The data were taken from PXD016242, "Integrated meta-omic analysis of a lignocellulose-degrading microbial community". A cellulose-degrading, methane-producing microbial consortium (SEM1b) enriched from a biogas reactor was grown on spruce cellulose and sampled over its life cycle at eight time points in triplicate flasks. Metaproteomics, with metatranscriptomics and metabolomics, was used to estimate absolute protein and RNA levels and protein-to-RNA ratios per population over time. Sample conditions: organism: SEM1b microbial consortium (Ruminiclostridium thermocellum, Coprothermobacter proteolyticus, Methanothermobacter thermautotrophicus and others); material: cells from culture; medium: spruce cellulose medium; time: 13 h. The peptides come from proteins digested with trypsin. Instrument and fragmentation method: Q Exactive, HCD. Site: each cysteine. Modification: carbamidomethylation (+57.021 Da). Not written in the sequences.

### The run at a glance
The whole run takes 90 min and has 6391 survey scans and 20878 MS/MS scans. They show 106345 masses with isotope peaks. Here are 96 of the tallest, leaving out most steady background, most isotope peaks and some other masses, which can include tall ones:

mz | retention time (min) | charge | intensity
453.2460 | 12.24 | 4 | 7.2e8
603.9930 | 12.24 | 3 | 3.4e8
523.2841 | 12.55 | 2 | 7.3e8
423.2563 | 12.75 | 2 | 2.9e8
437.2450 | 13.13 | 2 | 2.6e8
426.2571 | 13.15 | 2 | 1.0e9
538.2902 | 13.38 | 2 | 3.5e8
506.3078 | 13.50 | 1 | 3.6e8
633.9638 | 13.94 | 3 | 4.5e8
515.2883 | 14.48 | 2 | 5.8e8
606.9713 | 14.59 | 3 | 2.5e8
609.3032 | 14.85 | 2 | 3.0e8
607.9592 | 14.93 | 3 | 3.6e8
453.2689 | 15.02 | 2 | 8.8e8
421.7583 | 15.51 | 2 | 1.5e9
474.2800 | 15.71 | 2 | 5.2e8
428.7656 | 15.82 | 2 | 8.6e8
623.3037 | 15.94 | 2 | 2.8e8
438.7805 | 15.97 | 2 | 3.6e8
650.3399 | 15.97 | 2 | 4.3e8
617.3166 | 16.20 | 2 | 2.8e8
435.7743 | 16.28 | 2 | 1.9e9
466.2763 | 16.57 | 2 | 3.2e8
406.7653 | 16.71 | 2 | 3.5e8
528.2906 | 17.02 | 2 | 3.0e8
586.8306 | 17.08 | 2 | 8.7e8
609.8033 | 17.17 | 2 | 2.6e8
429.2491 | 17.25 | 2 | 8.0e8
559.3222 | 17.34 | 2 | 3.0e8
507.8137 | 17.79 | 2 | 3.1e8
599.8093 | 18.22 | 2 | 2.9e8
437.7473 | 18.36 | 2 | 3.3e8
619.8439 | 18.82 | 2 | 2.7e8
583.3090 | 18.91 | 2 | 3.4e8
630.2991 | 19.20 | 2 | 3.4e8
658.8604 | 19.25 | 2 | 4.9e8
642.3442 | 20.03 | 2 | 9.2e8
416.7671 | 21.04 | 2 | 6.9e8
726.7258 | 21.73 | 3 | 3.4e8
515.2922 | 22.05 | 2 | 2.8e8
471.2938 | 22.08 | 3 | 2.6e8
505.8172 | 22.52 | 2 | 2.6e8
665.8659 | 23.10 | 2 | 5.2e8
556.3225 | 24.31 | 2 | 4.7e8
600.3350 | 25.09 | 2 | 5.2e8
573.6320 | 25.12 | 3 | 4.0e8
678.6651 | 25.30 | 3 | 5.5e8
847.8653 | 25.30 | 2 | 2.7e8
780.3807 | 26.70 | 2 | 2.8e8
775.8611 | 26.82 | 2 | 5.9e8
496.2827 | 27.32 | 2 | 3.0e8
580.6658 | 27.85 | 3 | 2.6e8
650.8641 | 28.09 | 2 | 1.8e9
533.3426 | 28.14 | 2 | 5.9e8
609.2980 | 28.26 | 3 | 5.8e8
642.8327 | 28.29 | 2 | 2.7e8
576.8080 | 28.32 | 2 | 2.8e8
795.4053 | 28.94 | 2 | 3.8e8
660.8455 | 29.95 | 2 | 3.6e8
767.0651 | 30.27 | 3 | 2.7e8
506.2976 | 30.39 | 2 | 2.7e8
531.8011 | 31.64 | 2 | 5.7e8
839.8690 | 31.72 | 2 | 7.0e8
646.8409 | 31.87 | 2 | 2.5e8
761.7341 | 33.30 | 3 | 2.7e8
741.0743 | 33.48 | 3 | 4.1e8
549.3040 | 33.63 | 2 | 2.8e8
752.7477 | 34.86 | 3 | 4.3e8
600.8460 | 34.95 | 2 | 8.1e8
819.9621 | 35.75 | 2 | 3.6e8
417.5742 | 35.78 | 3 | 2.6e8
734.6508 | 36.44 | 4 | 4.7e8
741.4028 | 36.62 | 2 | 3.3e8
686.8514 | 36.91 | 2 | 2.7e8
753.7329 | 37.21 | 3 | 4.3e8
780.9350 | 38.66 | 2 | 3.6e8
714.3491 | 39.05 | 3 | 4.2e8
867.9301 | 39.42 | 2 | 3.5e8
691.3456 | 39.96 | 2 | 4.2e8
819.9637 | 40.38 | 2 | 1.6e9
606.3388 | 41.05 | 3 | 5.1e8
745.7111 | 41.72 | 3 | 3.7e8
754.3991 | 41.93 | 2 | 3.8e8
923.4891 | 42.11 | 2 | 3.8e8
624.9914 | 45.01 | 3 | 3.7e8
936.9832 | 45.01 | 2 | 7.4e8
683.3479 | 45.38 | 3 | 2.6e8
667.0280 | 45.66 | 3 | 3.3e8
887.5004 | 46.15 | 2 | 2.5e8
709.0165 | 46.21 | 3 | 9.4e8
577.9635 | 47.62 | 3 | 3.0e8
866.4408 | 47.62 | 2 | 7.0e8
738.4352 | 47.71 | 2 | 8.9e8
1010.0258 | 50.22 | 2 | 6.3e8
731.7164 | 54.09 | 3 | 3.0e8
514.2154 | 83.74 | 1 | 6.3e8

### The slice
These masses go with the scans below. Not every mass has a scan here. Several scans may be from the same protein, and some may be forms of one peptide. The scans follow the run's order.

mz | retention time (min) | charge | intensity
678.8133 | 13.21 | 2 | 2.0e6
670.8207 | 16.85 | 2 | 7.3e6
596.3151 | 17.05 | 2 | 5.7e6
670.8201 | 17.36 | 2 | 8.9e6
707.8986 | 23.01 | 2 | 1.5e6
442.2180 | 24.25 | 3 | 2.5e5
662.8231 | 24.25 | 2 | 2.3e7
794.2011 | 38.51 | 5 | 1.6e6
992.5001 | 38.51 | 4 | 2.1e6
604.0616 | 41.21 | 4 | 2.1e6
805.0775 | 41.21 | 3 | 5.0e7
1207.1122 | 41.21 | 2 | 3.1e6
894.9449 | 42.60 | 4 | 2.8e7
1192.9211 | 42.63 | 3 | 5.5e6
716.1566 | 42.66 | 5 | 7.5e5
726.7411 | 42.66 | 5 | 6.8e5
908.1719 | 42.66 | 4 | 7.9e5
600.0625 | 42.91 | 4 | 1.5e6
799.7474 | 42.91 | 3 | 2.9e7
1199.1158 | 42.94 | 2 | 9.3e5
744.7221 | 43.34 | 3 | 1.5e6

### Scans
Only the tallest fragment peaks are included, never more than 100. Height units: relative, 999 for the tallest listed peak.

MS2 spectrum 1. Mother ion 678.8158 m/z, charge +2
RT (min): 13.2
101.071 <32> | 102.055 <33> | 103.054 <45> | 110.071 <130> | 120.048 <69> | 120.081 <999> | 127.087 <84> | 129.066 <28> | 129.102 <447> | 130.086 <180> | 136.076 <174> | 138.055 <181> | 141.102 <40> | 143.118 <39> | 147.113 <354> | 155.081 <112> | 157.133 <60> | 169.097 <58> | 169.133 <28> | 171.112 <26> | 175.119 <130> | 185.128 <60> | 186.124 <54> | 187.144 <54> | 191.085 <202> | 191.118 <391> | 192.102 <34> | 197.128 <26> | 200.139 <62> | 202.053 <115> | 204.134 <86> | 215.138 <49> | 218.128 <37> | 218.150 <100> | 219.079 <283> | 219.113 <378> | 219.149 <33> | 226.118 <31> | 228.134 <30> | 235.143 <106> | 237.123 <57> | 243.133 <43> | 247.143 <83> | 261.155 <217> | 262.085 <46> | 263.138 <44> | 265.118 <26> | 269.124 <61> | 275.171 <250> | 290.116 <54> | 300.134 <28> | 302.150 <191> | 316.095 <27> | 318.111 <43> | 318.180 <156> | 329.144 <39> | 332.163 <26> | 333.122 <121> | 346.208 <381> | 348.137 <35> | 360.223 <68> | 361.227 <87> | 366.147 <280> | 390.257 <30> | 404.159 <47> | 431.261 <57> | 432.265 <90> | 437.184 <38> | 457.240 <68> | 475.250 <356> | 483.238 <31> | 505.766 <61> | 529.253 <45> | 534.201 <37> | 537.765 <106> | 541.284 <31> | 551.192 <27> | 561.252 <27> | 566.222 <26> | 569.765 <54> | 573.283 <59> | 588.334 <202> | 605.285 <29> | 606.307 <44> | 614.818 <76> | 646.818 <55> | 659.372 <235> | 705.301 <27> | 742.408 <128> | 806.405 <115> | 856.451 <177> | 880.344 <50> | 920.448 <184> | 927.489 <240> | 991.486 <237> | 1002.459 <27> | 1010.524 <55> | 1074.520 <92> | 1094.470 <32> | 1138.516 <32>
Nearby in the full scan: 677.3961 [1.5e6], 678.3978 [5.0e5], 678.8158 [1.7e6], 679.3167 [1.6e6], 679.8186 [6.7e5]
Assignment: FAM[Oxidation]ANM[Oxidation]AIEAGAK
ID confidence: 99%
Source protein: 3-isopropylmalate dehydratase large subunit (leuC, A3DHI4, Acetivibrio thermocellus)
Assignments: 147.11 = y1; 218.15 = y2; 275.17 = y3; 346.21 = y4; 475.25 = y5; 588.33 = y6; 659.37 = y7; 806.41 = y8; 920.45 = y9; 991.49 = y10; 1138.52 = y11; 569.77 = y11++; 605.29 = y12++; 219.11 = b2; 366.15 = b3; 437.18 = b4; 129.10 = y1-H2O; 130.09 = y1-NH3; 200.14 = y2-H2O; 457.24 = y5-H2O; 742.41 = y8-CH4SO; 856.45 = y9-CH4SO; 927.49 = y10-CH4SO; 1074.52 = y11-CH4SO; 537.77 = y11-CH4SO++; 561.25 = y11-NH3++; 573.28 = y12-CH4SO++; 302.15 = b3-CH4SO; 348.14 = b3-H2O; 534.20 = b5-NH3; 705.30 = b7-CH4SO; 191.12 = a2; 646.82 = parent-CH4SO++; 101.07 = int(AG-CO); 129.07 = int(AG); 157.13 = int(AI-CO); 185.13 = int(AI); 191.09 = int(AM[Oxidation]-CO); 215.14 = int(IE-CO); 219.08 = int(AM[Oxidation]); 243.13 = int(IE); 262.09 = int(NM[Oxidation]); 290.12 = int(AM[Oxidation]A); 329.14 = int(EAGA); 332.16 = int(M[Oxidation]AI); 333.12 = int(M[Oxidation]AN); 404.16 = int(AM[Oxidation]AN); 102.06 = immonium E; 120.08 = immonium F

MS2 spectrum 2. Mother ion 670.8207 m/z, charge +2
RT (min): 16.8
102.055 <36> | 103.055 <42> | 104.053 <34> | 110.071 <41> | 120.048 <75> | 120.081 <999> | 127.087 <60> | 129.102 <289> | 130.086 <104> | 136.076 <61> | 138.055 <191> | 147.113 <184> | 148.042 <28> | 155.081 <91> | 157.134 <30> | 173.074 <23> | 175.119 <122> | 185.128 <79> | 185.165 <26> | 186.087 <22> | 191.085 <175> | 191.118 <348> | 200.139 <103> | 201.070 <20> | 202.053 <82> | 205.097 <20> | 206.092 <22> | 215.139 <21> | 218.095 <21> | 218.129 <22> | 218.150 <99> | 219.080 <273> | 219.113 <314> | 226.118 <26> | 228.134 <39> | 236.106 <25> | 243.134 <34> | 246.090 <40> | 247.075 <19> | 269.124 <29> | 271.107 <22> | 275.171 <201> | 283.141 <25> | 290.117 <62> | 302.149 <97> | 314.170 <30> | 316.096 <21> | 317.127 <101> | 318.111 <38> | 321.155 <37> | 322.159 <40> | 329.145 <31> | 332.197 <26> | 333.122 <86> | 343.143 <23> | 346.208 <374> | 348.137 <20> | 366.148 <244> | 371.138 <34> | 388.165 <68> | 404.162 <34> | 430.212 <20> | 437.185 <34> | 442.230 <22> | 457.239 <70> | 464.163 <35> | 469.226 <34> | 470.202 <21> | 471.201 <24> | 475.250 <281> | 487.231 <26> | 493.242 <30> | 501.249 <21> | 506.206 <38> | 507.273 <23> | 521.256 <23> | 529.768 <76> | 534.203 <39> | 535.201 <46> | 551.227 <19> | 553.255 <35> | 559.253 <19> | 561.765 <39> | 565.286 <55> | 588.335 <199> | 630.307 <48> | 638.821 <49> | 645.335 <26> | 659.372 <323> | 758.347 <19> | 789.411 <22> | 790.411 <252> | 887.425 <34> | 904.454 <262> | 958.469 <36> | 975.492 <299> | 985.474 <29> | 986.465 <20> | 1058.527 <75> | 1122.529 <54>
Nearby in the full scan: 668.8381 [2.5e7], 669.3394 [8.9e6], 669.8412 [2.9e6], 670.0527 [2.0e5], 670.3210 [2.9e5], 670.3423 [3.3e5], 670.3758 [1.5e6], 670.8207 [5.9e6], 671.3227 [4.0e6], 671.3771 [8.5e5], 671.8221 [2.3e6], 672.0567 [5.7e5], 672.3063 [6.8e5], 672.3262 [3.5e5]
Relative to scan 1, this peptide measures about 15.99 Da lighter. Recurring here: scan 1's b4, y1, y2, y3, y4, y5, y6 and y7. Shifted by that mass, divided by the ion's charge: that scan's y8 to 790.41, y9 to 904.45, y10 to 975.49, y11 to 1122.53, y11++ to 561.77.
Assignment: FAM[Oxidation]ANMAIEAGAK
ID confidence: 99%
Source protein: 3-isopropylmalate dehydratase large subunit (leuC, A3DHI4, Acetivibrio thermocellus)
Assignments: 147.11 = y1; 218.15 = y2; 275.17 = y3; 346.21 = y4; 475.25 = y5; 588.34 = y6; 659.37 = y7; 790.41 = y8; 904.45 = y9; 975.49 = y10; 1122.53 = y11; 561.77 = y11++; 219.11 = b2; 366.15 = b3; 437.19 = b4; 551.23 = b5; 129.10 = y1-H2O; 130.09 = y1-NH3; 200.14 = y2-H2O; 457.24 = y5-H2O; 887.43 = y9-NH3; 958.47 = y10-NH3; 1058.53 = y11-CH4SO; 529.77 = y11-CH4SO++; 553.26 = y11-NH3++; 302.15 = b3-CH4SO; 348.14 = b3-H2O; 487.23 = b5-CH4SO; 534.20 = b5-NH3; 191.12 = a2; 638.82 = parent-CH4SO++; 157.13 = int(AI-CO); 185.13 = int(AI); 186.09 = int(AN); 191.09 = int(AM[Oxidation]-CO); 215.14 = int(IE-CO); 218.10 = int(NM-CO); 219.08 = int(AM[Oxidation]); 243.13 = int(IE); 246.09 = int(NM); 290.12 = int(AM[Oxidation]A); 314.17 = int(AIE); 317.13 = int(ANM); 329.15 = int(EAGA); 333.12 = int(M[Oxidation]AN); 388.17 = int(ANMA); 404.16 = int(AM[Oxidation]AN); 430.21 = int(NMAI); 464.16 = int(M[Oxidation]ANM); 102.06 = immonium E; 104.05 = immonium M; 120.08 = immonium F

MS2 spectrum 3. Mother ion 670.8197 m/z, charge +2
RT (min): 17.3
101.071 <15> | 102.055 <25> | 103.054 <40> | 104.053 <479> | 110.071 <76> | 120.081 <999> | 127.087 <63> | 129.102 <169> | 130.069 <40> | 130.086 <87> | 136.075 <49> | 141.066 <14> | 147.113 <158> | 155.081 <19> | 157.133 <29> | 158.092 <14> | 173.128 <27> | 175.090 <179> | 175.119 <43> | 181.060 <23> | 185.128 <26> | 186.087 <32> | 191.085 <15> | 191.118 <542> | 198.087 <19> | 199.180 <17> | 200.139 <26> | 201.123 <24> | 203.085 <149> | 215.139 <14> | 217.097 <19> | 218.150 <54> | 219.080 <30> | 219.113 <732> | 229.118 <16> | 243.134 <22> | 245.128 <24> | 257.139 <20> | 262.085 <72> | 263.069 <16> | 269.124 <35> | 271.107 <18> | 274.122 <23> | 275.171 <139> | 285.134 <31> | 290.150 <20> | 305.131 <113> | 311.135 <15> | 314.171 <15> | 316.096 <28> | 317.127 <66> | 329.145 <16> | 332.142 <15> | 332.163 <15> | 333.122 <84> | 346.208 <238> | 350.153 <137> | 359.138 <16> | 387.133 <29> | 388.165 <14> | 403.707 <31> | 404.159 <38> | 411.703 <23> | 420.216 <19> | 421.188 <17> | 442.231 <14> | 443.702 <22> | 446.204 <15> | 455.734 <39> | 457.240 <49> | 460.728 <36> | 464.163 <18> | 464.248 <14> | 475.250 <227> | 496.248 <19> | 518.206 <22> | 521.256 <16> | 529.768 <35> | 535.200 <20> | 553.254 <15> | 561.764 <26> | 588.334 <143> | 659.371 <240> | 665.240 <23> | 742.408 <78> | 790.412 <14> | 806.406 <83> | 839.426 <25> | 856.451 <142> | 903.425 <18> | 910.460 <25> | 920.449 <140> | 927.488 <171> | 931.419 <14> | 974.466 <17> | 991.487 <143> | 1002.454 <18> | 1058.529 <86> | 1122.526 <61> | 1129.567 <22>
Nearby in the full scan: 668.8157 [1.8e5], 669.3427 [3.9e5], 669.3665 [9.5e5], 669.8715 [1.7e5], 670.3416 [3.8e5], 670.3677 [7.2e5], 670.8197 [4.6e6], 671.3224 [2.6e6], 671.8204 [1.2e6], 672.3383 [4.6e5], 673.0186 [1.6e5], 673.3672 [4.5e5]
Same precursor as scan 2 and at about the same time. A modification may sit on another residue here, which would move the fragments between the two sites. Recurring here: that scan's y2, y3, y4, y5, y6, y7, y11 and y11++.
Assignment: FAMANM[Oxidation]AIEAGAK
ID confidence: 99%
Source protein: 3-isopropylmalate dehydratase large subunit (leuC, A3DHI4, Acetivibrio thermocellus)
Assignments: 147.11 = y1; 218.15 = y2; 275.17 = y3; 346.21 = y4; 475.25 = y5; 588.33 = y6; 659.37 = y7; 806.41 = y8; 403.71 = y8++; 920.45 = y9; 460.73 = y9++; 991.49 = y10; 496.25 = y10++; 1122.53 = y11; 561.76 = y11++; 219.11 = b2; 350.15 = b3; 421.19 = b4; 129.10 = y1-H2O; 130.09 = y1-NH3; 200.14 = y2-H2O; 201.12 = y2-NH3; 457.24 = y5-H2O; 742.41 = y8-CH4SO; 856.45 = y9-CH4SO; 903.43 = y9-NH3; 927.49 = y10-CH4SO; 974.47 = y10-NH3; 464.25 = y10-CH4SO++; 1058.53 = y11-CH4SO; 529.77 = y11-CH4SO++; 553.25 = y11-NH3++; 1129.57 = y12-CH4SO; 332.14 = b3-H2O; 518.21 = b5-NH3; 665.24 = b6-NH3; 191.12 = a2; 157.13 = int(AI-CO); 158.09 = int(AN-CO); 175.09 = int(AM-CO); 185.13 = int(AI); 186.09 = int(AN); 191.09 = int(M[Oxidation]A-CO); 203.09 = int(AM); 215.14 = int(IE-CO); 219.08 = int(M[Oxidation]A); 243.13 = int(IE); 262.09 = int(NM[Oxidation]); 274.12 = int(AMA); 314.17 = int(AIE); 317.13 = int(MAN); 329.15 = int(EAGA); 332.16 = int(M[Oxidation]AI); 333.12 = int(ANM[Oxidation]); 388.17 = int(AMAN); 404.16 = int(ANM[Oxidation]A); 446.20 = int(NM[Oxidation]AI); 464.16 = int(MANM[Oxidation]); 102.06 = immonium E; 104.05 = immonium M; 120.08 = immonium F

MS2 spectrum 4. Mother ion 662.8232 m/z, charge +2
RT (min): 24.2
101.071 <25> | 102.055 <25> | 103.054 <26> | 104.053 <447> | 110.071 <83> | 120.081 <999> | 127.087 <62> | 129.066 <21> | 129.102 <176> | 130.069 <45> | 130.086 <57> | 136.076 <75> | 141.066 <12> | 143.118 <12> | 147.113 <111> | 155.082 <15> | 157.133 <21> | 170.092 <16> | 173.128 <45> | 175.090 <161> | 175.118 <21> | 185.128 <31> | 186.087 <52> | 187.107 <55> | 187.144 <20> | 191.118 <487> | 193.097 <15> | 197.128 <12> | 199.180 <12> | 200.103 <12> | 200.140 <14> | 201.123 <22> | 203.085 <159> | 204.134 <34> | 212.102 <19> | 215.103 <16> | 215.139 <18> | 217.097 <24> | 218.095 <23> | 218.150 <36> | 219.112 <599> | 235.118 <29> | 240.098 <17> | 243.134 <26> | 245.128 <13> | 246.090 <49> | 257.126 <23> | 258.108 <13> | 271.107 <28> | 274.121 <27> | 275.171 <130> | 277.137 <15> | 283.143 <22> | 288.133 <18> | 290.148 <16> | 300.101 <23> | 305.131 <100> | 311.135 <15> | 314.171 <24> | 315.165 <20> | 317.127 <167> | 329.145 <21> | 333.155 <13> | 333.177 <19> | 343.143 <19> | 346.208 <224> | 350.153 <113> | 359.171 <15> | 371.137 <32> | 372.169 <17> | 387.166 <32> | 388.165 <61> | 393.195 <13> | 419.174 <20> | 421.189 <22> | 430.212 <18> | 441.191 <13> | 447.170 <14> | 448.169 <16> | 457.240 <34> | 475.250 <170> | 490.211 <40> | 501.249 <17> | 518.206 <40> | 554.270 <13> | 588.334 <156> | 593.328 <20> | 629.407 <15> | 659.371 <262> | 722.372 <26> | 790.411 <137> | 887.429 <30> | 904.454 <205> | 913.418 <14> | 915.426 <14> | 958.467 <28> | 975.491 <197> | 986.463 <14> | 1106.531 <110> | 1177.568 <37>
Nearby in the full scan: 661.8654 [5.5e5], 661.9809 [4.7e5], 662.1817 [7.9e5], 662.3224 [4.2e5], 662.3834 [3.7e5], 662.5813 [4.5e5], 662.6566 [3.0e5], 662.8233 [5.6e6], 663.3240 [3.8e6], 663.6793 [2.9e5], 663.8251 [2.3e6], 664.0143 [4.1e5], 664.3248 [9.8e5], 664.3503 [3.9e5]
Compared with scan 3, the neutral mass is about 15.99 Da lighter. The peaks in common include scan 3's b4, y1, y2, y3, y4, y5, y6 and y7. Shifted by that mass: scan 3's y8 to 790.41, y9 to 904.45, y10 to 975.49, y11 to 1106.53.
Assignment: FAMANMAIEAGAK
ID confidence: 99%
Source protein: 3-isopropylmalate dehydratase large subunit (leuC, A3DHI4, Acetivibrio thermocellus)
Assignments: 147.11 = y1; 218.15 = y2; 275.17 = y3; 346.21 = y4; 475.25 = y5; 588.33 = y6; 659.37 = y7; 790.41 = y8; 904.45 = y9; 975.49 = y10; 1106.53 = y11; 1177.57 = y12; 219.11 = b2; 350.15 = b3; 421.19 = b4; 129.10 = y1-H2O; 130.09 = y1-NH3; 200.14 = y2-H2O; 201.12 = y2-NH3; 457.24 = y5-H2O; 887.43 = y9-NH3; 958.47 = y10-NH3; 518.21 = b5-NH3; 191.12 = a2; 393.20 = a4; 101.07 = int(AG-CO); 129.07 = int(AG); 157.13 = int(AI-CO); 175.09 = int(AM-CO); 185.13 = int(AI); 186.09 = int(AN); 200.10 = int(AGA); 203.09 = int(AM); 215.14 = int(IE-CO); 218.10 = int(NM-CO); 240.10 = int(EAG-H2O); 243.13 = int(IE); 246.09 = int(NM); 258.11 = int(EAG); 274.12 = int(AMA); 314.17 = int(AIE); 317.13 = int(MAN); 329.15 = int(EAGA); 388.17 = int(AMAN); 430.21 = int(NMAI); 448.17 = int(MANM); 102.06 = immonium E; 104.05 = immonium M; 120.08 = immonium F

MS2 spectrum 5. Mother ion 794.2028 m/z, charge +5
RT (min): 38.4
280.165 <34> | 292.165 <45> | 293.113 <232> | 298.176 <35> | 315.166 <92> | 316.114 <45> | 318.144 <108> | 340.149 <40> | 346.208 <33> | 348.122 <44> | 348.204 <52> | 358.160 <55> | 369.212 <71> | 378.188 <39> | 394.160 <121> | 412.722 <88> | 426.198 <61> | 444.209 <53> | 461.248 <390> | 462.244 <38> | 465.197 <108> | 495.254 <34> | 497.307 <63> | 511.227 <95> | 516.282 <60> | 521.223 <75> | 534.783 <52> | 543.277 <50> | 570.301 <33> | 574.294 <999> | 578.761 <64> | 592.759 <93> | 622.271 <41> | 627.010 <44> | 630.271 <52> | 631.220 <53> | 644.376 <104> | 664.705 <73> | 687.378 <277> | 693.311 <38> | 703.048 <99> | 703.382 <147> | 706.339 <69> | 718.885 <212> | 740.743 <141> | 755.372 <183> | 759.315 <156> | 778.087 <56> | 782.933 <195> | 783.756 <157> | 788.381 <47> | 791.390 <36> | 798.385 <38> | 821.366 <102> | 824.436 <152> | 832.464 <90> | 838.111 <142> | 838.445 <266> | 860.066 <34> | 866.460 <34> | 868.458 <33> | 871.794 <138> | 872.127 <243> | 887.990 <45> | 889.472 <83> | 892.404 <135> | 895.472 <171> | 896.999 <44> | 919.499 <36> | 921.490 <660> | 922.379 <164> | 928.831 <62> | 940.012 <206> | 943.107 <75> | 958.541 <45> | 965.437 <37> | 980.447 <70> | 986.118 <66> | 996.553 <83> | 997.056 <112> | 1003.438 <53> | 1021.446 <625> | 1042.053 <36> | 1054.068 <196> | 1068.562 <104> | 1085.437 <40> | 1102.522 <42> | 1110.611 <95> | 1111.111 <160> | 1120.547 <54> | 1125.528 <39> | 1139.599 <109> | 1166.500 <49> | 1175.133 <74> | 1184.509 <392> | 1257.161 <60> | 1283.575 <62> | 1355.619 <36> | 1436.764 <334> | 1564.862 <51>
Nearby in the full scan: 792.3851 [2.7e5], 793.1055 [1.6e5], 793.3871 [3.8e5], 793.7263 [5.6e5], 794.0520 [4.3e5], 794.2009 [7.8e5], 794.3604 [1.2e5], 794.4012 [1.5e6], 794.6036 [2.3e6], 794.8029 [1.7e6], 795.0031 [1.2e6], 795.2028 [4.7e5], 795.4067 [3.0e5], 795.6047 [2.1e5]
Assignment: VYKADEDAEYVATYEIDLSQVKPTVAFPHLPSNTR
ID confidence: 99%
Source protein: 3-isopropylmalate dehydratase large subunit (leuC, A3DHI4, Acetivibrio thermocellus)
Assignments: 574.29 = y5; 687.38 = y6; 824.44 = y7; 412.72 = y7++; 921.49 = y8; 461.25 = y8++; 1068.56 = y9; 534.78 = y9++; 1139.60 = y10; 570.30 = y10++; 1436.76 = y13; 718.89 = y13++; 1564.86 = y14; 782.93 = y14++; 832.46 = y15++; 940.01 = y17++; 627.01 = y17+++; 996.55 = y18++; 664.71 = y18+++; 1054.07 = y19++; 703.05 = y19+++; 1110.61 = y20++; 740.74 = y20+++; 1175.13 = y21++; 783.76 = y21+++; 838.11 = y22+++; 871.79 = y23+++; 895.47 = y24+++; 706.34 = b6; 821.37 = b7; 892.40 = b8; 1021.45 = b9; 511.23 = b9++; 1184.51 = b10; 592.76 = b10++; 1283.58 = b11; 887.99 = y16-NH3++; 1003.44 = b9-H2O; 1166.50 = b10-H2O; 280.17 = int(PTV-H2O); 292.17 = int(YK); 293.11 = int(EY); 298.18 = int(PTV); 315.17 = int(KAD); 316.11 = int(ADE); 340.15 = int(EID-H2O); 348.20 = int(PHL); 358.16 = int(EID); 369.21 = int(PTVA); 394.16 = int(TYE); 444.21 = int(KADE); 465.20 = int(ATYE); 516.28 = int(PTVAF); 521.22 = int(YEID); 703.38 = y19+++ 13C; 838.45 = y22+++ 13C; 872.13 = y23+++ 13C; 997.06 = y18++ 13C; 1111.11 = y20++ 13C

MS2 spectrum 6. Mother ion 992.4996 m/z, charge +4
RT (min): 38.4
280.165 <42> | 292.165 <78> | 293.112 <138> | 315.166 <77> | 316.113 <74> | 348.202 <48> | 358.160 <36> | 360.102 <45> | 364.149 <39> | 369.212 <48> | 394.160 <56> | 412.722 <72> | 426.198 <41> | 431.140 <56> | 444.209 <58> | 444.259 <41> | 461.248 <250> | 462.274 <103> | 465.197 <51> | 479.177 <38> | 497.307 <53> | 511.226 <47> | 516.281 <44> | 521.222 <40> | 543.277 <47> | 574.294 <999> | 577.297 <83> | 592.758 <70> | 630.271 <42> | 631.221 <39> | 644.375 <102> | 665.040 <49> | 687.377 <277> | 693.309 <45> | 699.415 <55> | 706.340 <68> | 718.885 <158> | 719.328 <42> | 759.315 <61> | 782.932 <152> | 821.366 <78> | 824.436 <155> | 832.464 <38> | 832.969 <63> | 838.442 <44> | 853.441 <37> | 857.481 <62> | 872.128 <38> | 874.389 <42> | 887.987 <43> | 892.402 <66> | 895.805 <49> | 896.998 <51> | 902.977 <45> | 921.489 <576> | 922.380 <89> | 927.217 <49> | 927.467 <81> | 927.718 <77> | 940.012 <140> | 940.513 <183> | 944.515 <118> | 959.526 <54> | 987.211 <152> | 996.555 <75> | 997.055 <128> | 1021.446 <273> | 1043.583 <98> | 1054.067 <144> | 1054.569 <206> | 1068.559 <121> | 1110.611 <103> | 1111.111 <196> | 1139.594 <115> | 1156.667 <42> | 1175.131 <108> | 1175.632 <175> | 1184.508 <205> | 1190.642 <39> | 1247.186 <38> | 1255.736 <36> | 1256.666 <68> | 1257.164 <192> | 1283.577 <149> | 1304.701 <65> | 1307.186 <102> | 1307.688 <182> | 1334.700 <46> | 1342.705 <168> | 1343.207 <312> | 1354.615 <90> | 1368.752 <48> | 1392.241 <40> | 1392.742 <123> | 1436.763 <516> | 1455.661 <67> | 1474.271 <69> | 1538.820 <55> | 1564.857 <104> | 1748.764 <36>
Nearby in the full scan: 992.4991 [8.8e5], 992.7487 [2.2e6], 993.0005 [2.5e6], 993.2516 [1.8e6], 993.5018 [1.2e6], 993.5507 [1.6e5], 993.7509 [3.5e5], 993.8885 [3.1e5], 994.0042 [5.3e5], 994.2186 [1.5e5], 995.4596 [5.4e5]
Same neutral mass as scan 5, at another charge and at about the same time. The peaks in common include that scan's y14, y14++, y15++, y17++, y18++, y19++, y20++ and y21++.
Assignment: VYKADEDAEYVATYEIDLSQVKPTVAFPHLPSNTR
ID confidence: 99%
Source protein: 3-isopropylmalate dehydratase large subunit (leuC, A3DHI4, Acetivibrio thermocellus)
Assignments: 574.29 = y5; 687.38 = y6; 824.44 = y7; 412.72 = y7++; 921.49 = y8; 461.25 = y8++; 1068.56 = y9; 1139.59 = y10; 1436.76 = y13; 718.89 = y13++; 1564.86 = y14; 782.93 = y14++; 832.46 = y15++; 940.01 = y17++; 996.56 = y18++; 1054.07 = y19++; 1110.61 = y20++; 1175.13 = y21++; 1256.67 = y22++; 1307.19 = y23++; 1342.71 = y24++; 1392.24 = y25++; 462.27 = b4; 577.30 = b5; 706.34 = b6; 821.37 = b7; 892.40 = b8; 1021.45 = b9; 511.23 = b9++; 1184.51 = b10; 592.76 = b10++; 1283.58 = b11; 1354.62 = b12; 1455.66 = b13; 874.39 = b15++; 887.99 = y16-NH3++; 444.26 = b4-H2O; 719.33 = b13-H2O++; 292.17 = int(YK); 293.11 = int(EY); 315.17 = int(KAD); 316.11 = int(ADE); 348.20 = int(PHL); 358.16 = int(EID); 360.10 = int(DED); 364.15 = int(AEY); 369.21 = int(PTVA); 394.16 = int(TYE); 431.14 = int(ADED); 444.21 = int(KADE); 465.20 = int(ATYE); 479.18 = int(DAEY); 516.28 = int(PTVAF); 521.22 = int(YEID); 832.97 = y15++ 13C; 940.51 = y17++ 13C; 997.06 = y18++ 13C; 1054.57 = y19++ 13C; 1111.11 = y20++ 13C; 1175.63 = y21++ 13C; 1257.16 = y22++ 13C; 1307.69 = y23++ 13C; 1343.21 = y24++ 13C; 1392.74 = y25++ 13C

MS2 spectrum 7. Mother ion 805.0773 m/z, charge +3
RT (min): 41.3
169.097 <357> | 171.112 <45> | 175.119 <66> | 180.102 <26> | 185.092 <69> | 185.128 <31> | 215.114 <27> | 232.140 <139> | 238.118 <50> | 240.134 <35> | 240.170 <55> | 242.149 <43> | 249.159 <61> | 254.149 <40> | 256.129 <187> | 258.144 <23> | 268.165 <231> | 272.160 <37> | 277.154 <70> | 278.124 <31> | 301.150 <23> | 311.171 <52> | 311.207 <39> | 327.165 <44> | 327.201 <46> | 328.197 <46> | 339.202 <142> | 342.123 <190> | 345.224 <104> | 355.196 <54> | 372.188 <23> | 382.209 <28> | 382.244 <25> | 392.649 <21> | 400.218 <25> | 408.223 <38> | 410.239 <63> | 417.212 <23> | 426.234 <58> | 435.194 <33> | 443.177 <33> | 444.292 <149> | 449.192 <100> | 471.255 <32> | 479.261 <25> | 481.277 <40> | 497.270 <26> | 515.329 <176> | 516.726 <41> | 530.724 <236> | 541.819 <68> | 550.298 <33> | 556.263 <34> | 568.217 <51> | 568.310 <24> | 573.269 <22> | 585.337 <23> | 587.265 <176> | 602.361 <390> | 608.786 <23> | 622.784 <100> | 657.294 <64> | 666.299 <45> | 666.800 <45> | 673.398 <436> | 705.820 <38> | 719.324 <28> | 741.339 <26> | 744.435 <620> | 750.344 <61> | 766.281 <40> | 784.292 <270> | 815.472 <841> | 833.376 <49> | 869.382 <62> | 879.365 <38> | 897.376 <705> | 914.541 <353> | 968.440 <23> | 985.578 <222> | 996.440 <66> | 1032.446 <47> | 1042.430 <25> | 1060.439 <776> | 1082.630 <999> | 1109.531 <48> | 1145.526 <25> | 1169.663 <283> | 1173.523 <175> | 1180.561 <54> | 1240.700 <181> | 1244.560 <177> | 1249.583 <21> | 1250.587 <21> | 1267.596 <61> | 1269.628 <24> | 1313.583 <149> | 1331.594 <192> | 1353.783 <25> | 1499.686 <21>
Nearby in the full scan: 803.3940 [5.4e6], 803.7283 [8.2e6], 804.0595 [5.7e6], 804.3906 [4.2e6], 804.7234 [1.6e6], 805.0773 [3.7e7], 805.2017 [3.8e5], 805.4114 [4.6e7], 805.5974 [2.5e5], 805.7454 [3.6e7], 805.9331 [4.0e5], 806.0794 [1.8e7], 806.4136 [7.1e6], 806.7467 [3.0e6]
Assignment: M[Oxidation]GHPESEIYLASPAVAAASAVLGR
ID confidence: 99%
Source protein: 3-isopropylmalate dehydratase large subunit (leuC, A3DHI4, Acetivibrio thermocellus)
Assignments: 175.12 = y1; 232.14 = y2; 345.22 = y3; 444.29 = y4; 515.33 = y5; 602.36 = y6; 673.40 = y7; 744.44 = y8; 815.47 = y9; 914.54 = y10; 985.58 = y11; 1082.63 = y12; 541.82 = y12++; 1169.66 = y13; 585.34 = y13++; 1240.70 = y14; 1353.78 = y15; 342.12 = b3; 568.22 = b5; 784.29 = b7; 392.65 = b7++; 897.38 = b8; 449.19 = b8++; 1060.44 = b9; 530.72 = b9++; 1173.52 = b10; 587.27 = b10++; 1244.56 = b11; 622.78 = b11++; 1331.59 = b12; 666.30 = b12++; 1499.69 = b14; 750.34 = b14++; 215.11 = y2-NH3; 328.20 = y3-NH3; 278.12 = b3-CH4SO; 766.28 = b7-H2O; 833.38 = b8-CH4SO; 879.37 = b8-H2O; 996.44 = b9-CH4SO; 1042.43 = b9-H2O; 1109.53 = b10-CH4SO; 1180.56 = b11-CH4SO; 1267.60 = b12-CH4SO; 1313.58 = b12-H2O; 657.29 = b12-H2O++; 705.82 = b13-H2O++; 741.34 = b14-H2O++; 869.38 = a8; 1032.45 = a9; 1145.53 = a10; 169.10 = int(PA); 171.11 = int(AV); 185.09 = int(SP); 185.13 = int(LA); 238.12 = int(ASP-H2O); 240.13 = int(SAV-H2O); 242.15 = int(AVA); 249.16 = int(IY-CO); 254.15 = int(LAS-H2O); 256.13 = int(ASP); 258.14 = int(SAV); 268.17 = int(PAV); 272.16 = int(LAS); 277.15 = int(IY); 301.15 = int(AAAS); 327.17 = int(ASPA); 339.20 = int(PAVA); 355.20 = int(SPAV); 410.24 = int(PAVAA); 443.18 = int(PESE); 481.28 = int(PAVAAA); 556.26 = int(PESEI); 719.32 = int(PESEIY); 666.80 = b12++ 13C

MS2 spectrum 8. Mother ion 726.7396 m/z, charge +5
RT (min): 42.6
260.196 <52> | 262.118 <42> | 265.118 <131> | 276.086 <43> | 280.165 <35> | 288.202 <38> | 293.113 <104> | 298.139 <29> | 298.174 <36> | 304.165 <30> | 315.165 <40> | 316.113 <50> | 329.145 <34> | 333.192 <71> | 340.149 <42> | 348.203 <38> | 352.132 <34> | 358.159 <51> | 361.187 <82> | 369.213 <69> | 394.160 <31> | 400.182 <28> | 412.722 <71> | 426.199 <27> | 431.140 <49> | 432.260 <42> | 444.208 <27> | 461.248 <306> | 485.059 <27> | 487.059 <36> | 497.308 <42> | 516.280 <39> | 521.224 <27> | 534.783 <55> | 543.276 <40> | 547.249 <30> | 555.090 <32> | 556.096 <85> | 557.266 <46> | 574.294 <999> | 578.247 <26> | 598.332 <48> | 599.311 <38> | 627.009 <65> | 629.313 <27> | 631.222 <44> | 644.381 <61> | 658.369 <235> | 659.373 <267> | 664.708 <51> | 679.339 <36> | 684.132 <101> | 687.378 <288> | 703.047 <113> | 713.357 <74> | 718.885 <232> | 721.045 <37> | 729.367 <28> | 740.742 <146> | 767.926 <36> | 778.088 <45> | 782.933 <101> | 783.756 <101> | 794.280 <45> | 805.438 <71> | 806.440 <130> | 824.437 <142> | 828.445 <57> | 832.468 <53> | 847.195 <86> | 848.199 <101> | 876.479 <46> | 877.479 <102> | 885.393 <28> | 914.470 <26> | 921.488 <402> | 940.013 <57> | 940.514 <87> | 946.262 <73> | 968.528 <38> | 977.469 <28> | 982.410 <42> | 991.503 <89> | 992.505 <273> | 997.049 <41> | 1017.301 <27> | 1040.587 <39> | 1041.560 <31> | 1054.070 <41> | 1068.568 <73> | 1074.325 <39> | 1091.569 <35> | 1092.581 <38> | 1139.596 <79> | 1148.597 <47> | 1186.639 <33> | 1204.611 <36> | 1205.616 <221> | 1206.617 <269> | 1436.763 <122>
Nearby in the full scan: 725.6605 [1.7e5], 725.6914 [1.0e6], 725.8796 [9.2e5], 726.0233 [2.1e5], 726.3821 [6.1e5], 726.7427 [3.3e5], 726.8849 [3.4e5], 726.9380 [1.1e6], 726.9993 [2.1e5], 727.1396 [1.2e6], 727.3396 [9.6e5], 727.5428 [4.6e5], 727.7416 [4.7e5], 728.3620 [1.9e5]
Against scan 6, the neutral mass is about 337.31 Da lighter. Shared peaks include that scan's y8++, y10, y13, y13++, y14++, y15++, y17++ and y19++. Moved by the same mass: scan 6's b9 to 684.13 (b6 here), b10 to 847.20 (b7 here), b11 to 946.26 (b8 here), b12 to 1017.30 (b9 here).
Assignment: ADEDAEYVATYEIDLSQVKPTVAFPHLPSNTR with an iron(III) ion in place of three protons (+52.911 Da) (unlocalised)
ID confidence: 90%
Source protein: 3-isopropylmalate dehydratase large subunit (leuC, A3DHI4, Acetivibrio thermocellus)
Assignments: 574.29 = y5; 687.38 = y6; 824.44 = y7; 412.72 = y7++; 921.49 = y8; 461.25 = y8++; 534.78 = y9++; 1139.60 = y10; 1436.76 = y13; 718.89 = y13++; 782.93 = y14++; 832.47 = y15++; 940.01 = y17++; 627.01 = y17+++; 664.71 = y18+++; 1054.07 = y19++; 703.05 = y19+++; 740.74 = y20+++; 783.76 = y21+++; 316.11 = b3; 431.14 = b4; 684.13 = b6; 847.20 = b7; 946.26 = b8; 1017.30 = b9; 557.27 = y5-NH3; 265.12 = int(TY); 280.17 = int(PTV-H2O); 293.11 = int(YE); 298.17 = int(PTV); 315.17 = int(SQV); 340.15 = int(EID-H2O); 348.20 = int(PHL); 358.16 = int(EID); 369.21 = int(PTVA); 394.16 = int(TYE); 400.18 = int(PSNT); 444.21 = int(DLSQ); 516.28 = int(PTVAF); 521.22 = int(YEID); 940.51 = y17++ 13C

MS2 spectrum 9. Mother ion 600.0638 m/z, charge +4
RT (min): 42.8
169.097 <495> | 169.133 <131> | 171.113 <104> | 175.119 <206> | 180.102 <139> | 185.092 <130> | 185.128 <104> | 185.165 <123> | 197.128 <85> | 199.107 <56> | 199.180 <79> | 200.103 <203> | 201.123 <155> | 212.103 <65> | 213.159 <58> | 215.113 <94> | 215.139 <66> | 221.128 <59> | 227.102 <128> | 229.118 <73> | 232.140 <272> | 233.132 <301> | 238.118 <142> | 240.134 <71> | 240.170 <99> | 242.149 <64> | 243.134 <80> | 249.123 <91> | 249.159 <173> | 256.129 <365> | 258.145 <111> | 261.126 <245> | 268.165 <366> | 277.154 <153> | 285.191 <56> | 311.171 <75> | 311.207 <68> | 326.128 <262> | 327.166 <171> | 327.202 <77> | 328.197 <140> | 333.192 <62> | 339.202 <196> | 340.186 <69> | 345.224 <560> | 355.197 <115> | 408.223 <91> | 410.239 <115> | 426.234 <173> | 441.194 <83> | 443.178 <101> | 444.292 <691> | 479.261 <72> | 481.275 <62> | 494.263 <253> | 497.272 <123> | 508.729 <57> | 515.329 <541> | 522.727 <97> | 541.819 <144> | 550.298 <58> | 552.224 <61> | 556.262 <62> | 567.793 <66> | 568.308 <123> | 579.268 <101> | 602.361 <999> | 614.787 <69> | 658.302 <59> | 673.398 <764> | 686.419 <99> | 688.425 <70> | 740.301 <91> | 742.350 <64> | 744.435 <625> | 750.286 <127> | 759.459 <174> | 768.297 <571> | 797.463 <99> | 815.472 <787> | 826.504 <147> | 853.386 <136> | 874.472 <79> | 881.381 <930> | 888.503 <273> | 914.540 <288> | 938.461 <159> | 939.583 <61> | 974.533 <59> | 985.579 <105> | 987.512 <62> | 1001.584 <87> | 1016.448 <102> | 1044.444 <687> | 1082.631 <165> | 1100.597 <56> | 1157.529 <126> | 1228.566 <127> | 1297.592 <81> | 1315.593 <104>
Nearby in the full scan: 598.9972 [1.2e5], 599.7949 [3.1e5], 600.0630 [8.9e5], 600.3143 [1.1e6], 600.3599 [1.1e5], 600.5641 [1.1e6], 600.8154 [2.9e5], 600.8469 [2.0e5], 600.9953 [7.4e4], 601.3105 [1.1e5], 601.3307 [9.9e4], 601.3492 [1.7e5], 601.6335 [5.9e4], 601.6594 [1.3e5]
Against scan 7, the neutral mass is about 15.98 Da lighter. The peaks in common include that scan's y6, y7, y8, y9, y10, y11, y12 and y12++. Shifted by that mass, divided by the ion's charge: that scan's b5 to 552.22, b7 to 768.30, b8 to 881.38, b8++ to 441.19, b9 to 1044.44.
Assignment: MGHPESEIYLASPAVAAASAVLGR
ID confidence: 99%
Source protein: 3-isopropylmalate dehydratase large subunit (leuC, A3DHI4, Acetivibrio thermocellus)
Assignments: 175.12 = y1; 232.14 = y2; 345.22 = y3; 444.29 = y4; 515.33 = y5; 602.36 = y6; 673.40 = y7; 744.44 = y8; 815.47 = y9; 914.54 = y10; 985.58 = y11; 1082.63 = y12; 541.82 = y12++; 326.13 = b3; 552.22 = b5; 768.30 = b7; 881.38 = b8; 441.19 = b8++; 1044.44 = b9; 522.73 = b9++; 1157.53 = b10; 579.27 = b10++; 1228.57 = b11; 614.79 = b11++; 1315.59 = b12; 658.30 = b12++; 742.35 = b14++; 215.11 = y2-NH3; 328.20 = y3-NH3; 797.46 = y9-H2O; 750.29 = b7-H2O; 1297.59 = b12-H2O; 740.30 = a7; 853.39 = a8; 1016.45 = a9; 169.10 = int(PA); 171.11 = int(AV); 185.09 = int(SP); 185.13 = int(LA); 185.17 = int(VL-CO); 199.11 = int(PE-CO); 213.16 = int(VL); 215.14 = int(EI-CO); 227.10 = int(PE); 238.12 = int(ASP-H2O); 240.13 = int(SAV-H2O); 242.15 = int(AVA); 243.13 = int(EI); 249.16 = int(IY-CO); 256.13 = int(ASP); 258.15 = int(SAV); 268.17 = int(PAV); 277.15 = int(IY); 327.17 = int(ASPA); 339.20 = int(PAVA); 355.20 = int(SPAV); 410.24 = int(PAVAA); 443.18 = int(PESE); 481.28 = int(PAVAAA); 556.26 = int(PESEI)

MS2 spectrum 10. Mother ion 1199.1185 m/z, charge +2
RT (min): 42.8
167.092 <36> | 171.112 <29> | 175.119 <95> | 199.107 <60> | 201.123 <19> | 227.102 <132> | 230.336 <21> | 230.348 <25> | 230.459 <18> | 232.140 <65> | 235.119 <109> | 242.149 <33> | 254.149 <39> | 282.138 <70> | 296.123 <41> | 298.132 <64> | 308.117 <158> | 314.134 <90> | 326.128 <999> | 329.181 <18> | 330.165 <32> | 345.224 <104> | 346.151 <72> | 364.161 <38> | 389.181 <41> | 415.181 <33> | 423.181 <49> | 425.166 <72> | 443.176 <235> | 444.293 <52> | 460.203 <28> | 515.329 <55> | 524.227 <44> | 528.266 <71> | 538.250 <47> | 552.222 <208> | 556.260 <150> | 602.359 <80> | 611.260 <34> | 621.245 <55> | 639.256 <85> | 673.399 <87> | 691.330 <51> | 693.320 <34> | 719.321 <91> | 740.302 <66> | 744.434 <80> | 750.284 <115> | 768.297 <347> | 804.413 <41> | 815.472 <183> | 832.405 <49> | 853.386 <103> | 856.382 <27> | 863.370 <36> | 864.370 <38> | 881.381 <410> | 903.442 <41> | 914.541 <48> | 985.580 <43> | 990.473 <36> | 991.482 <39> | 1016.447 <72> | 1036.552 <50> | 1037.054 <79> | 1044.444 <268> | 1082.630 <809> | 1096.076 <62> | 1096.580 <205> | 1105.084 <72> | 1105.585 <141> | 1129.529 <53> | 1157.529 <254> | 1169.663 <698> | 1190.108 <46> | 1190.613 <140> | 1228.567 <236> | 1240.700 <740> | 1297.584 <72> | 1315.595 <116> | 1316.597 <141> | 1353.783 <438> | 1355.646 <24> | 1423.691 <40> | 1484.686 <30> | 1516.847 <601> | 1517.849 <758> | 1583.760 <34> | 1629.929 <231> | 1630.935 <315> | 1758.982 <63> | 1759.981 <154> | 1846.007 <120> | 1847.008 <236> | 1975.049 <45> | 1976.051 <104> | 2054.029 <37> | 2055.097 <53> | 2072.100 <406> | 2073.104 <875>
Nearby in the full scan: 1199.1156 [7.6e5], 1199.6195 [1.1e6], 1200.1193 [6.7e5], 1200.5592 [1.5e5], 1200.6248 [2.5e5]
The same neutral mass as scan 9, at another charge and at about the same time. Shared peaks include scan 9's y5, y6, y7, y8, y9, y10, y11 and y12.
Assignment: MGHPESEIYLASPAVAAASAVLGR
ID confidence: 99%
Source protein: 3-isopropylmalate dehydratase large subunit (leuC, A3DHI4, Acetivibrio thermocellus)
Assignments: 175.12 = y1; 232.14 = y2; 345.22 = y3; 444.29 = y4; 515.33 = y5; 602.36 = y6; 673.40 = y7; 744.43 = y8; 815.47 = y9; 914.54 = y10; 985.58 = y11; 1082.63 = y12; 1169.66 = y13; 1240.70 = y14; 1353.78 = y15; 1516.85 = y16; 1629.93 = y17; 1758.98 = y18; 1846.01 = y19; 1975.05 = y20; 2072.10 = y21; 1036.55 = y21++; 1105.08 = y22++; 326.13 = b3; 423.18 = b4; 552.22 = b5; 639.26 = b6; 768.30 = b7; 881.38 = b8; 1044.44 = b9; 1157.53 = b10; 1228.57 = b11; 1315.60 = b12; 1096.08 = y22-H2O++; 1096.58 = y22-NH3++; 308.12 = b3-H2O; 621.25 = b6-H2O; 750.28 = b7-H2O; 863.37 = b8-H2O; 1297.58 = b12-H2O; 298.13 = a3; 524.23 = a5; 611.26 = a6; 740.30 = a7; 853.39 = a8; 1016.45 = a9; 1129.53 = a10; 1190.11 = parent-H2O++; 171.11 = int(AV); 199.11 = int(PE-CO); 227.10 = int(PE); 235.12 = int(HP); 242.15 = int(AVA); 296.12 = int(PES-H2O); 314.13 = int(PES); 329.18 = int(ASAV); 330.17 = int(SEI); 346.15 = int(HPE-H2O); 364.16 = int(HPE); 443.18 = int(PESE); 556.26 = int(PESEI); 719.32 = int(PESEIY); 864.37 = b8-H2O 13C; 1037.05 = y21++ 13C; 1105.59 = y22++ 13C; 1316.60 = b12 13C; 1517.85 = y16 13C; 1630.94 = y17 13C; 1847.01 = y19 13C; 1976.05 = y20 13C; 2073.10 = y21 13C

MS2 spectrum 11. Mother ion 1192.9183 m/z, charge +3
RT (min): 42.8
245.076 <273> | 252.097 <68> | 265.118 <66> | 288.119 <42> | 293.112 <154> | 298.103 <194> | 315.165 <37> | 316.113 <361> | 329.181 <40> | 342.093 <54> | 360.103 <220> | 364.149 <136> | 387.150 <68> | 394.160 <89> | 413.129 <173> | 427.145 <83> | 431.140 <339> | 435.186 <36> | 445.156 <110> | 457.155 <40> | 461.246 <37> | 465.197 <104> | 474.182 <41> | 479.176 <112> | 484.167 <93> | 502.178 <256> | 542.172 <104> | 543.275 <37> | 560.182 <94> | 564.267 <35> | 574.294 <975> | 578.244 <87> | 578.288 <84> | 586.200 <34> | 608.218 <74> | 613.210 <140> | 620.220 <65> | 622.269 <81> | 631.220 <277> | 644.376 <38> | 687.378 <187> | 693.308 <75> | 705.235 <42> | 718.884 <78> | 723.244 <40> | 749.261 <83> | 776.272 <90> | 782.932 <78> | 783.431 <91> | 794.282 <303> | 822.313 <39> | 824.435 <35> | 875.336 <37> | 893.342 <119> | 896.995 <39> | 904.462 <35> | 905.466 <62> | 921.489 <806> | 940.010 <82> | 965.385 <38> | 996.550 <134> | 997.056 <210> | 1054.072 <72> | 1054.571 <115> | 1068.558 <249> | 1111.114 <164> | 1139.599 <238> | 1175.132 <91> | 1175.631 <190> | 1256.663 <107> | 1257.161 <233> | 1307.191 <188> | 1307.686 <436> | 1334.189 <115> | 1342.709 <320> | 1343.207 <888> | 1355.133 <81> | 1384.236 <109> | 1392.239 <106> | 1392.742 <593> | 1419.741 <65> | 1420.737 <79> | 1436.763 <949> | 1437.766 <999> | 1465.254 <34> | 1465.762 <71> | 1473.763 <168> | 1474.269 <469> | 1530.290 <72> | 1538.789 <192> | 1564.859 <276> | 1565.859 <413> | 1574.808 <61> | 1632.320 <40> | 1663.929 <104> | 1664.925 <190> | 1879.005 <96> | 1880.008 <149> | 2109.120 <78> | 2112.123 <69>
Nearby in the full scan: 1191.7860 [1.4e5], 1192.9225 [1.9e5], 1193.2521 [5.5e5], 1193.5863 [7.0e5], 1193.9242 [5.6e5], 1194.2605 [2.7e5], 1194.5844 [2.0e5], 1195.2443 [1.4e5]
Compared with scan 8, this peptide measures about 52.93 Da lighter. The peaks in common include that scan's y8, y8++, y10, y13, y13++, y14++, y17++ and y19++. Moved by the same mass: that scan's b7 to 794.28, b8 to 893.34.
Assignment: ADEDAEYVATYEIDLSQVKPTVAFPHLPSNTR
ID confidence: 99%
Source protein: 3-isopropylmalate dehydratase large subunit (leuC, A3DHI4, Acetivibrio thermocellus)
Assignments: 574.29 = y5; 687.38 = y6; 824.44 = y7; 921.49 = y8; 461.25 = y8++; 1068.56 = y9; 1139.60 = y10; 1436.76 = y13; 718.88 = y13++; 1564.86 = y14; 782.93 = y14++; 1663.93 = y15; 1879.01 = y17; 940.01 = y17++; 996.55 = y18++; 1054.07 = y19++; 1175.13 = y21++; 1256.66 = y22++; 1307.19 = y23++; 1342.71 = y24++; 1392.24 = y25++; 1473.76 = y26++; 316.11 = b3; 431.14 = b4; 502.18 = b5; 631.22 = b6; 794.28 = b7; 893.34 = b8; 904.46 = y8-NH3; 1419.74 = y13-NH3; 1334.19 = y24-NH3++; 1465.25 = y26-NH3++; 298.10 = b3-H2O; 413.13 = b4-H2O; 484.17 = b5-H2O; 613.21 = b6-H2O; 776.27 = b7-H2O; 875.34 = b8-H2O; 288.12 = a3; 474.18 = a5; 245.08 = int(DE); 265.12 = int(TY); 293.11 = int(EY); 315.17 = int(SQV); 329.18 = int(LSQ); 342.09 = int(DED-H2O); 360.10 = int(DED); 364.15 = int(AEY); 394.16 = int(TYE); 445.16 = int(EDAE); 465.20 = int(ATYE); 479.18 = int(DAEY); 783.43 = y14++ 13C; 997.06 = y18++ 13C; 1054.57 = y19++ 13C; 1175.63 = y21++ 13C; 1257.16 = y22++ 13C; 1307.69 = y23++ 13C; 1343.21 = y24++ 13C; 1420.74 = y13-NH3 13C; 1437.77 = y13 13C; 1465.76 = y26-NH3++ 13C; 1474.27 = y26++ 13C; 1565.86 = y14 13C; 1664.93 = y15 13C; 1880.01 = y17 13C

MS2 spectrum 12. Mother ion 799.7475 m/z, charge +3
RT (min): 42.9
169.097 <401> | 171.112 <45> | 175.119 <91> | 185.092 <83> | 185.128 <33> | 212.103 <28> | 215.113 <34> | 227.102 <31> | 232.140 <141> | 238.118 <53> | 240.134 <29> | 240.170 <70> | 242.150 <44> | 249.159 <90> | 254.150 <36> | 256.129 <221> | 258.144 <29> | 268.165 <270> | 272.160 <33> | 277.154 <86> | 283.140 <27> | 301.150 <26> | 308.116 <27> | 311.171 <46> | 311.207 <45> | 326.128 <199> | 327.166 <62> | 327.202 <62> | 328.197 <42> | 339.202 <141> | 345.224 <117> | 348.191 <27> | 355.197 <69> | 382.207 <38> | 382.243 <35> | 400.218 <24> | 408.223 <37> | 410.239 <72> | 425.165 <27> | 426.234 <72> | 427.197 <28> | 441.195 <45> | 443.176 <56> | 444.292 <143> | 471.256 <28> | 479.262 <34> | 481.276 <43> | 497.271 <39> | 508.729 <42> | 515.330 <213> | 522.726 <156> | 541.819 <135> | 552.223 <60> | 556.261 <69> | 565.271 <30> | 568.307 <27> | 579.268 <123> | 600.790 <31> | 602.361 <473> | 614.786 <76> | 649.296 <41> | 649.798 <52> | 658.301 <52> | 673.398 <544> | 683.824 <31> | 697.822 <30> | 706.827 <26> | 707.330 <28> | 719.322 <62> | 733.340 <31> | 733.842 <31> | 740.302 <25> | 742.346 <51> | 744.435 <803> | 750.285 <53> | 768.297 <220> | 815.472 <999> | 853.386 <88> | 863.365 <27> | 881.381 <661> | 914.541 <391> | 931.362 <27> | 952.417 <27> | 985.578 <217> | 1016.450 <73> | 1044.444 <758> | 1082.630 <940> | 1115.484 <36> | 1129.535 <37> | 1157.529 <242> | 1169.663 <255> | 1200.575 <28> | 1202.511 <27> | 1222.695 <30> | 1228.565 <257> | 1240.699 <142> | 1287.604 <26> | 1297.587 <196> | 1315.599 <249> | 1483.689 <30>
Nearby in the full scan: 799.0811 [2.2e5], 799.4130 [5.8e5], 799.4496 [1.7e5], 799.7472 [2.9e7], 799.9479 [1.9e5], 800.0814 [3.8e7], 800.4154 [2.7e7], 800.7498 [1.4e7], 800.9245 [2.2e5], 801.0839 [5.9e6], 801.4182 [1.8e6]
The same neutral mass as scan 10, in a different charge state and at about the same time. The peaks in common include scan 10's y7, y8, y9, y10, y11, y12, y13 and y14.
Assignment: MGHPESEIYLASPAVAAASAVLGR
ID confidence: 99%
Source protein: 3-isopropylmalate dehydratase large subunit (leuC, A3DHI4, Acetivibrio thermocellus)
Assignments: 175.12 = y1; 232.14 = y2; 345.22 = y3; 444.29 = y4; 515.33 = y5; 602.36 = y6; 673.40 = y7; 744.44 = y8; 815.47 = y9; 914.54 = y10; 985.58 = y11; 1082.63 = y12; 541.82 = y12++; 1169.66 = y13; 1240.70 = y14; 326.13 = b3; 552.22 = b5; 768.30 = b7; 881.38 = b8; 441.20 = b8++; 1044.44 = b9; 522.73 = b9++; 1157.53 = b10; 579.27 = b10++; 1228.57 = b11; 614.79 = b11++; 1315.60 = b12; 658.30 = b12++; 706.83 = b13++; 1483.69 = b14; 742.35 = b14++; 215.11 = y2-NH3; 328.20 = y3-NH3; 1222.70 = y14-H2O; 308.12 = b3-H2O; 750.29 = b7-H2O; 863.37 = b8-H2O; 1297.59 = b12-H2O; 649.30 = b12-H2O++; 697.82 = b13-H2O++; 733.34 = b14-H2O++; 740.30 = a7; 853.39 = a8; 1016.45 = a9; 1129.54 = a10; 1200.58 = a11; 1287.60 = a12; 169.10 = int(PA); 171.11 = int(AV); 185.09 = int(SP); 185.13 = int(LA); 227.10 = int(PE); 238.12 = int(ASP-H2O); 240.13 = int(SAV-H2O); 242.15 = int(AVA); 249.16 = int(IY-CO); 254.15 = int(LAS-H2O); 256.13 = int(ASP); 258.14 = int(SAV); 268.17 = int(PAV); 272.16 = int(LAS); 277.15 = int(IY); 301.15 = int(AAAS); 327.17 = int(ASPA); 339.20 = int(PAVA); 348.19 = int(YLA); 355.20 = int(SPAV); 410.24 = int(PAVAA); 443.18 = int(PESE); 481.28 = int(PAVAAA); 556.26 = int(PESEI); 719.32 = int(PESEIY); 649.80 = b12-H2O++ 13C; 707.33 = b13++ 13C; 733.84 = b14-H2O++ 13C

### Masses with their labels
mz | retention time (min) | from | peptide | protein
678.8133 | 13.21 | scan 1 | FAM[Oxidation]ANM[Oxidation]AIEAGAK | leuC
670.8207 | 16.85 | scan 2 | FAM[Oxidation]ANMAIEAGAK | leuC
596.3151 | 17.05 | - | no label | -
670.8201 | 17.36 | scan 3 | FAMANM[Oxidation]AIEAGAK | leuC
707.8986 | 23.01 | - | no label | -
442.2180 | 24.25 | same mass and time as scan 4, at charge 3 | FAMANMAIEAGAK | leuC
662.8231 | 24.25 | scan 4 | FAMANMAIEAGAK | leuC
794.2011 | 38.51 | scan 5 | VYKADEDAEYVATYEIDLSQVKPTVAFPHLPSNTR | leuC
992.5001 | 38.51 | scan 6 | VYKADEDAEYVATYEIDLSQVKPTVAFPHLPSNTR | leuC
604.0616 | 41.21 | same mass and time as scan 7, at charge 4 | M[Oxidation]GHPESEIYLASPAVAAASAVLGR | leuC
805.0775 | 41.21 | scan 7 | M[Oxidation]GHPESEIYLASPAVAAASAVLGR | leuC
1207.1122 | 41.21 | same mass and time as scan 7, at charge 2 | M[Oxidation]GHPESEIYLASPAVAAASAVLGR | leuC
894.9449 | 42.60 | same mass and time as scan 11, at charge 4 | ADEDAEYVATYEIDLSQVKPTVAFPHLPSNTR | leuC
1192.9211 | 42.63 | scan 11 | ADEDAEYVATYEIDLSQVKPTVAFPHLPSNTR | leuC
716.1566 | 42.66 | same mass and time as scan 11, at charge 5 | ADEDAEYVATYEIDLSQVKPTVAFPHLPSNTR | leuC
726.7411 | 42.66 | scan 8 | ADEDAEYVATYEIDLSQVKPTVAFPHLPSNTR with an iron(III) ion in place of three protons (+52.911 Da) (unlocalised) | leuC
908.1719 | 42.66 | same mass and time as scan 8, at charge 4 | ADEDAEYVATYEIDLSQVKPTVAFPHLPSNTR, carrying an iron(III) ion in place of three protons (+52.911 Da) at an undetermined site | leuC
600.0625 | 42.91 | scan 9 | MGHPESEIYLASPAVAAASAVLGR | leuC
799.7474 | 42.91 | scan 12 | MGHPESEIYLASPAVAAASAVLGR | leuC
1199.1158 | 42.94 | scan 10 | MGHPESEIYLASPAVAAASAVLGR | leuC
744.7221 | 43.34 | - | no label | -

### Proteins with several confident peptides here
- Scans 1, 2, 3, 4, 5, 6, 7, 8, 9, 10, 11 and 12: 4 peptides of 3-isopropylmalate dehydratase large subunit (leuC, A3DHI4, Acetivibrio thermocellus). These scans cover residues 212-224, 248-282 and 389-412 of its 419 residues.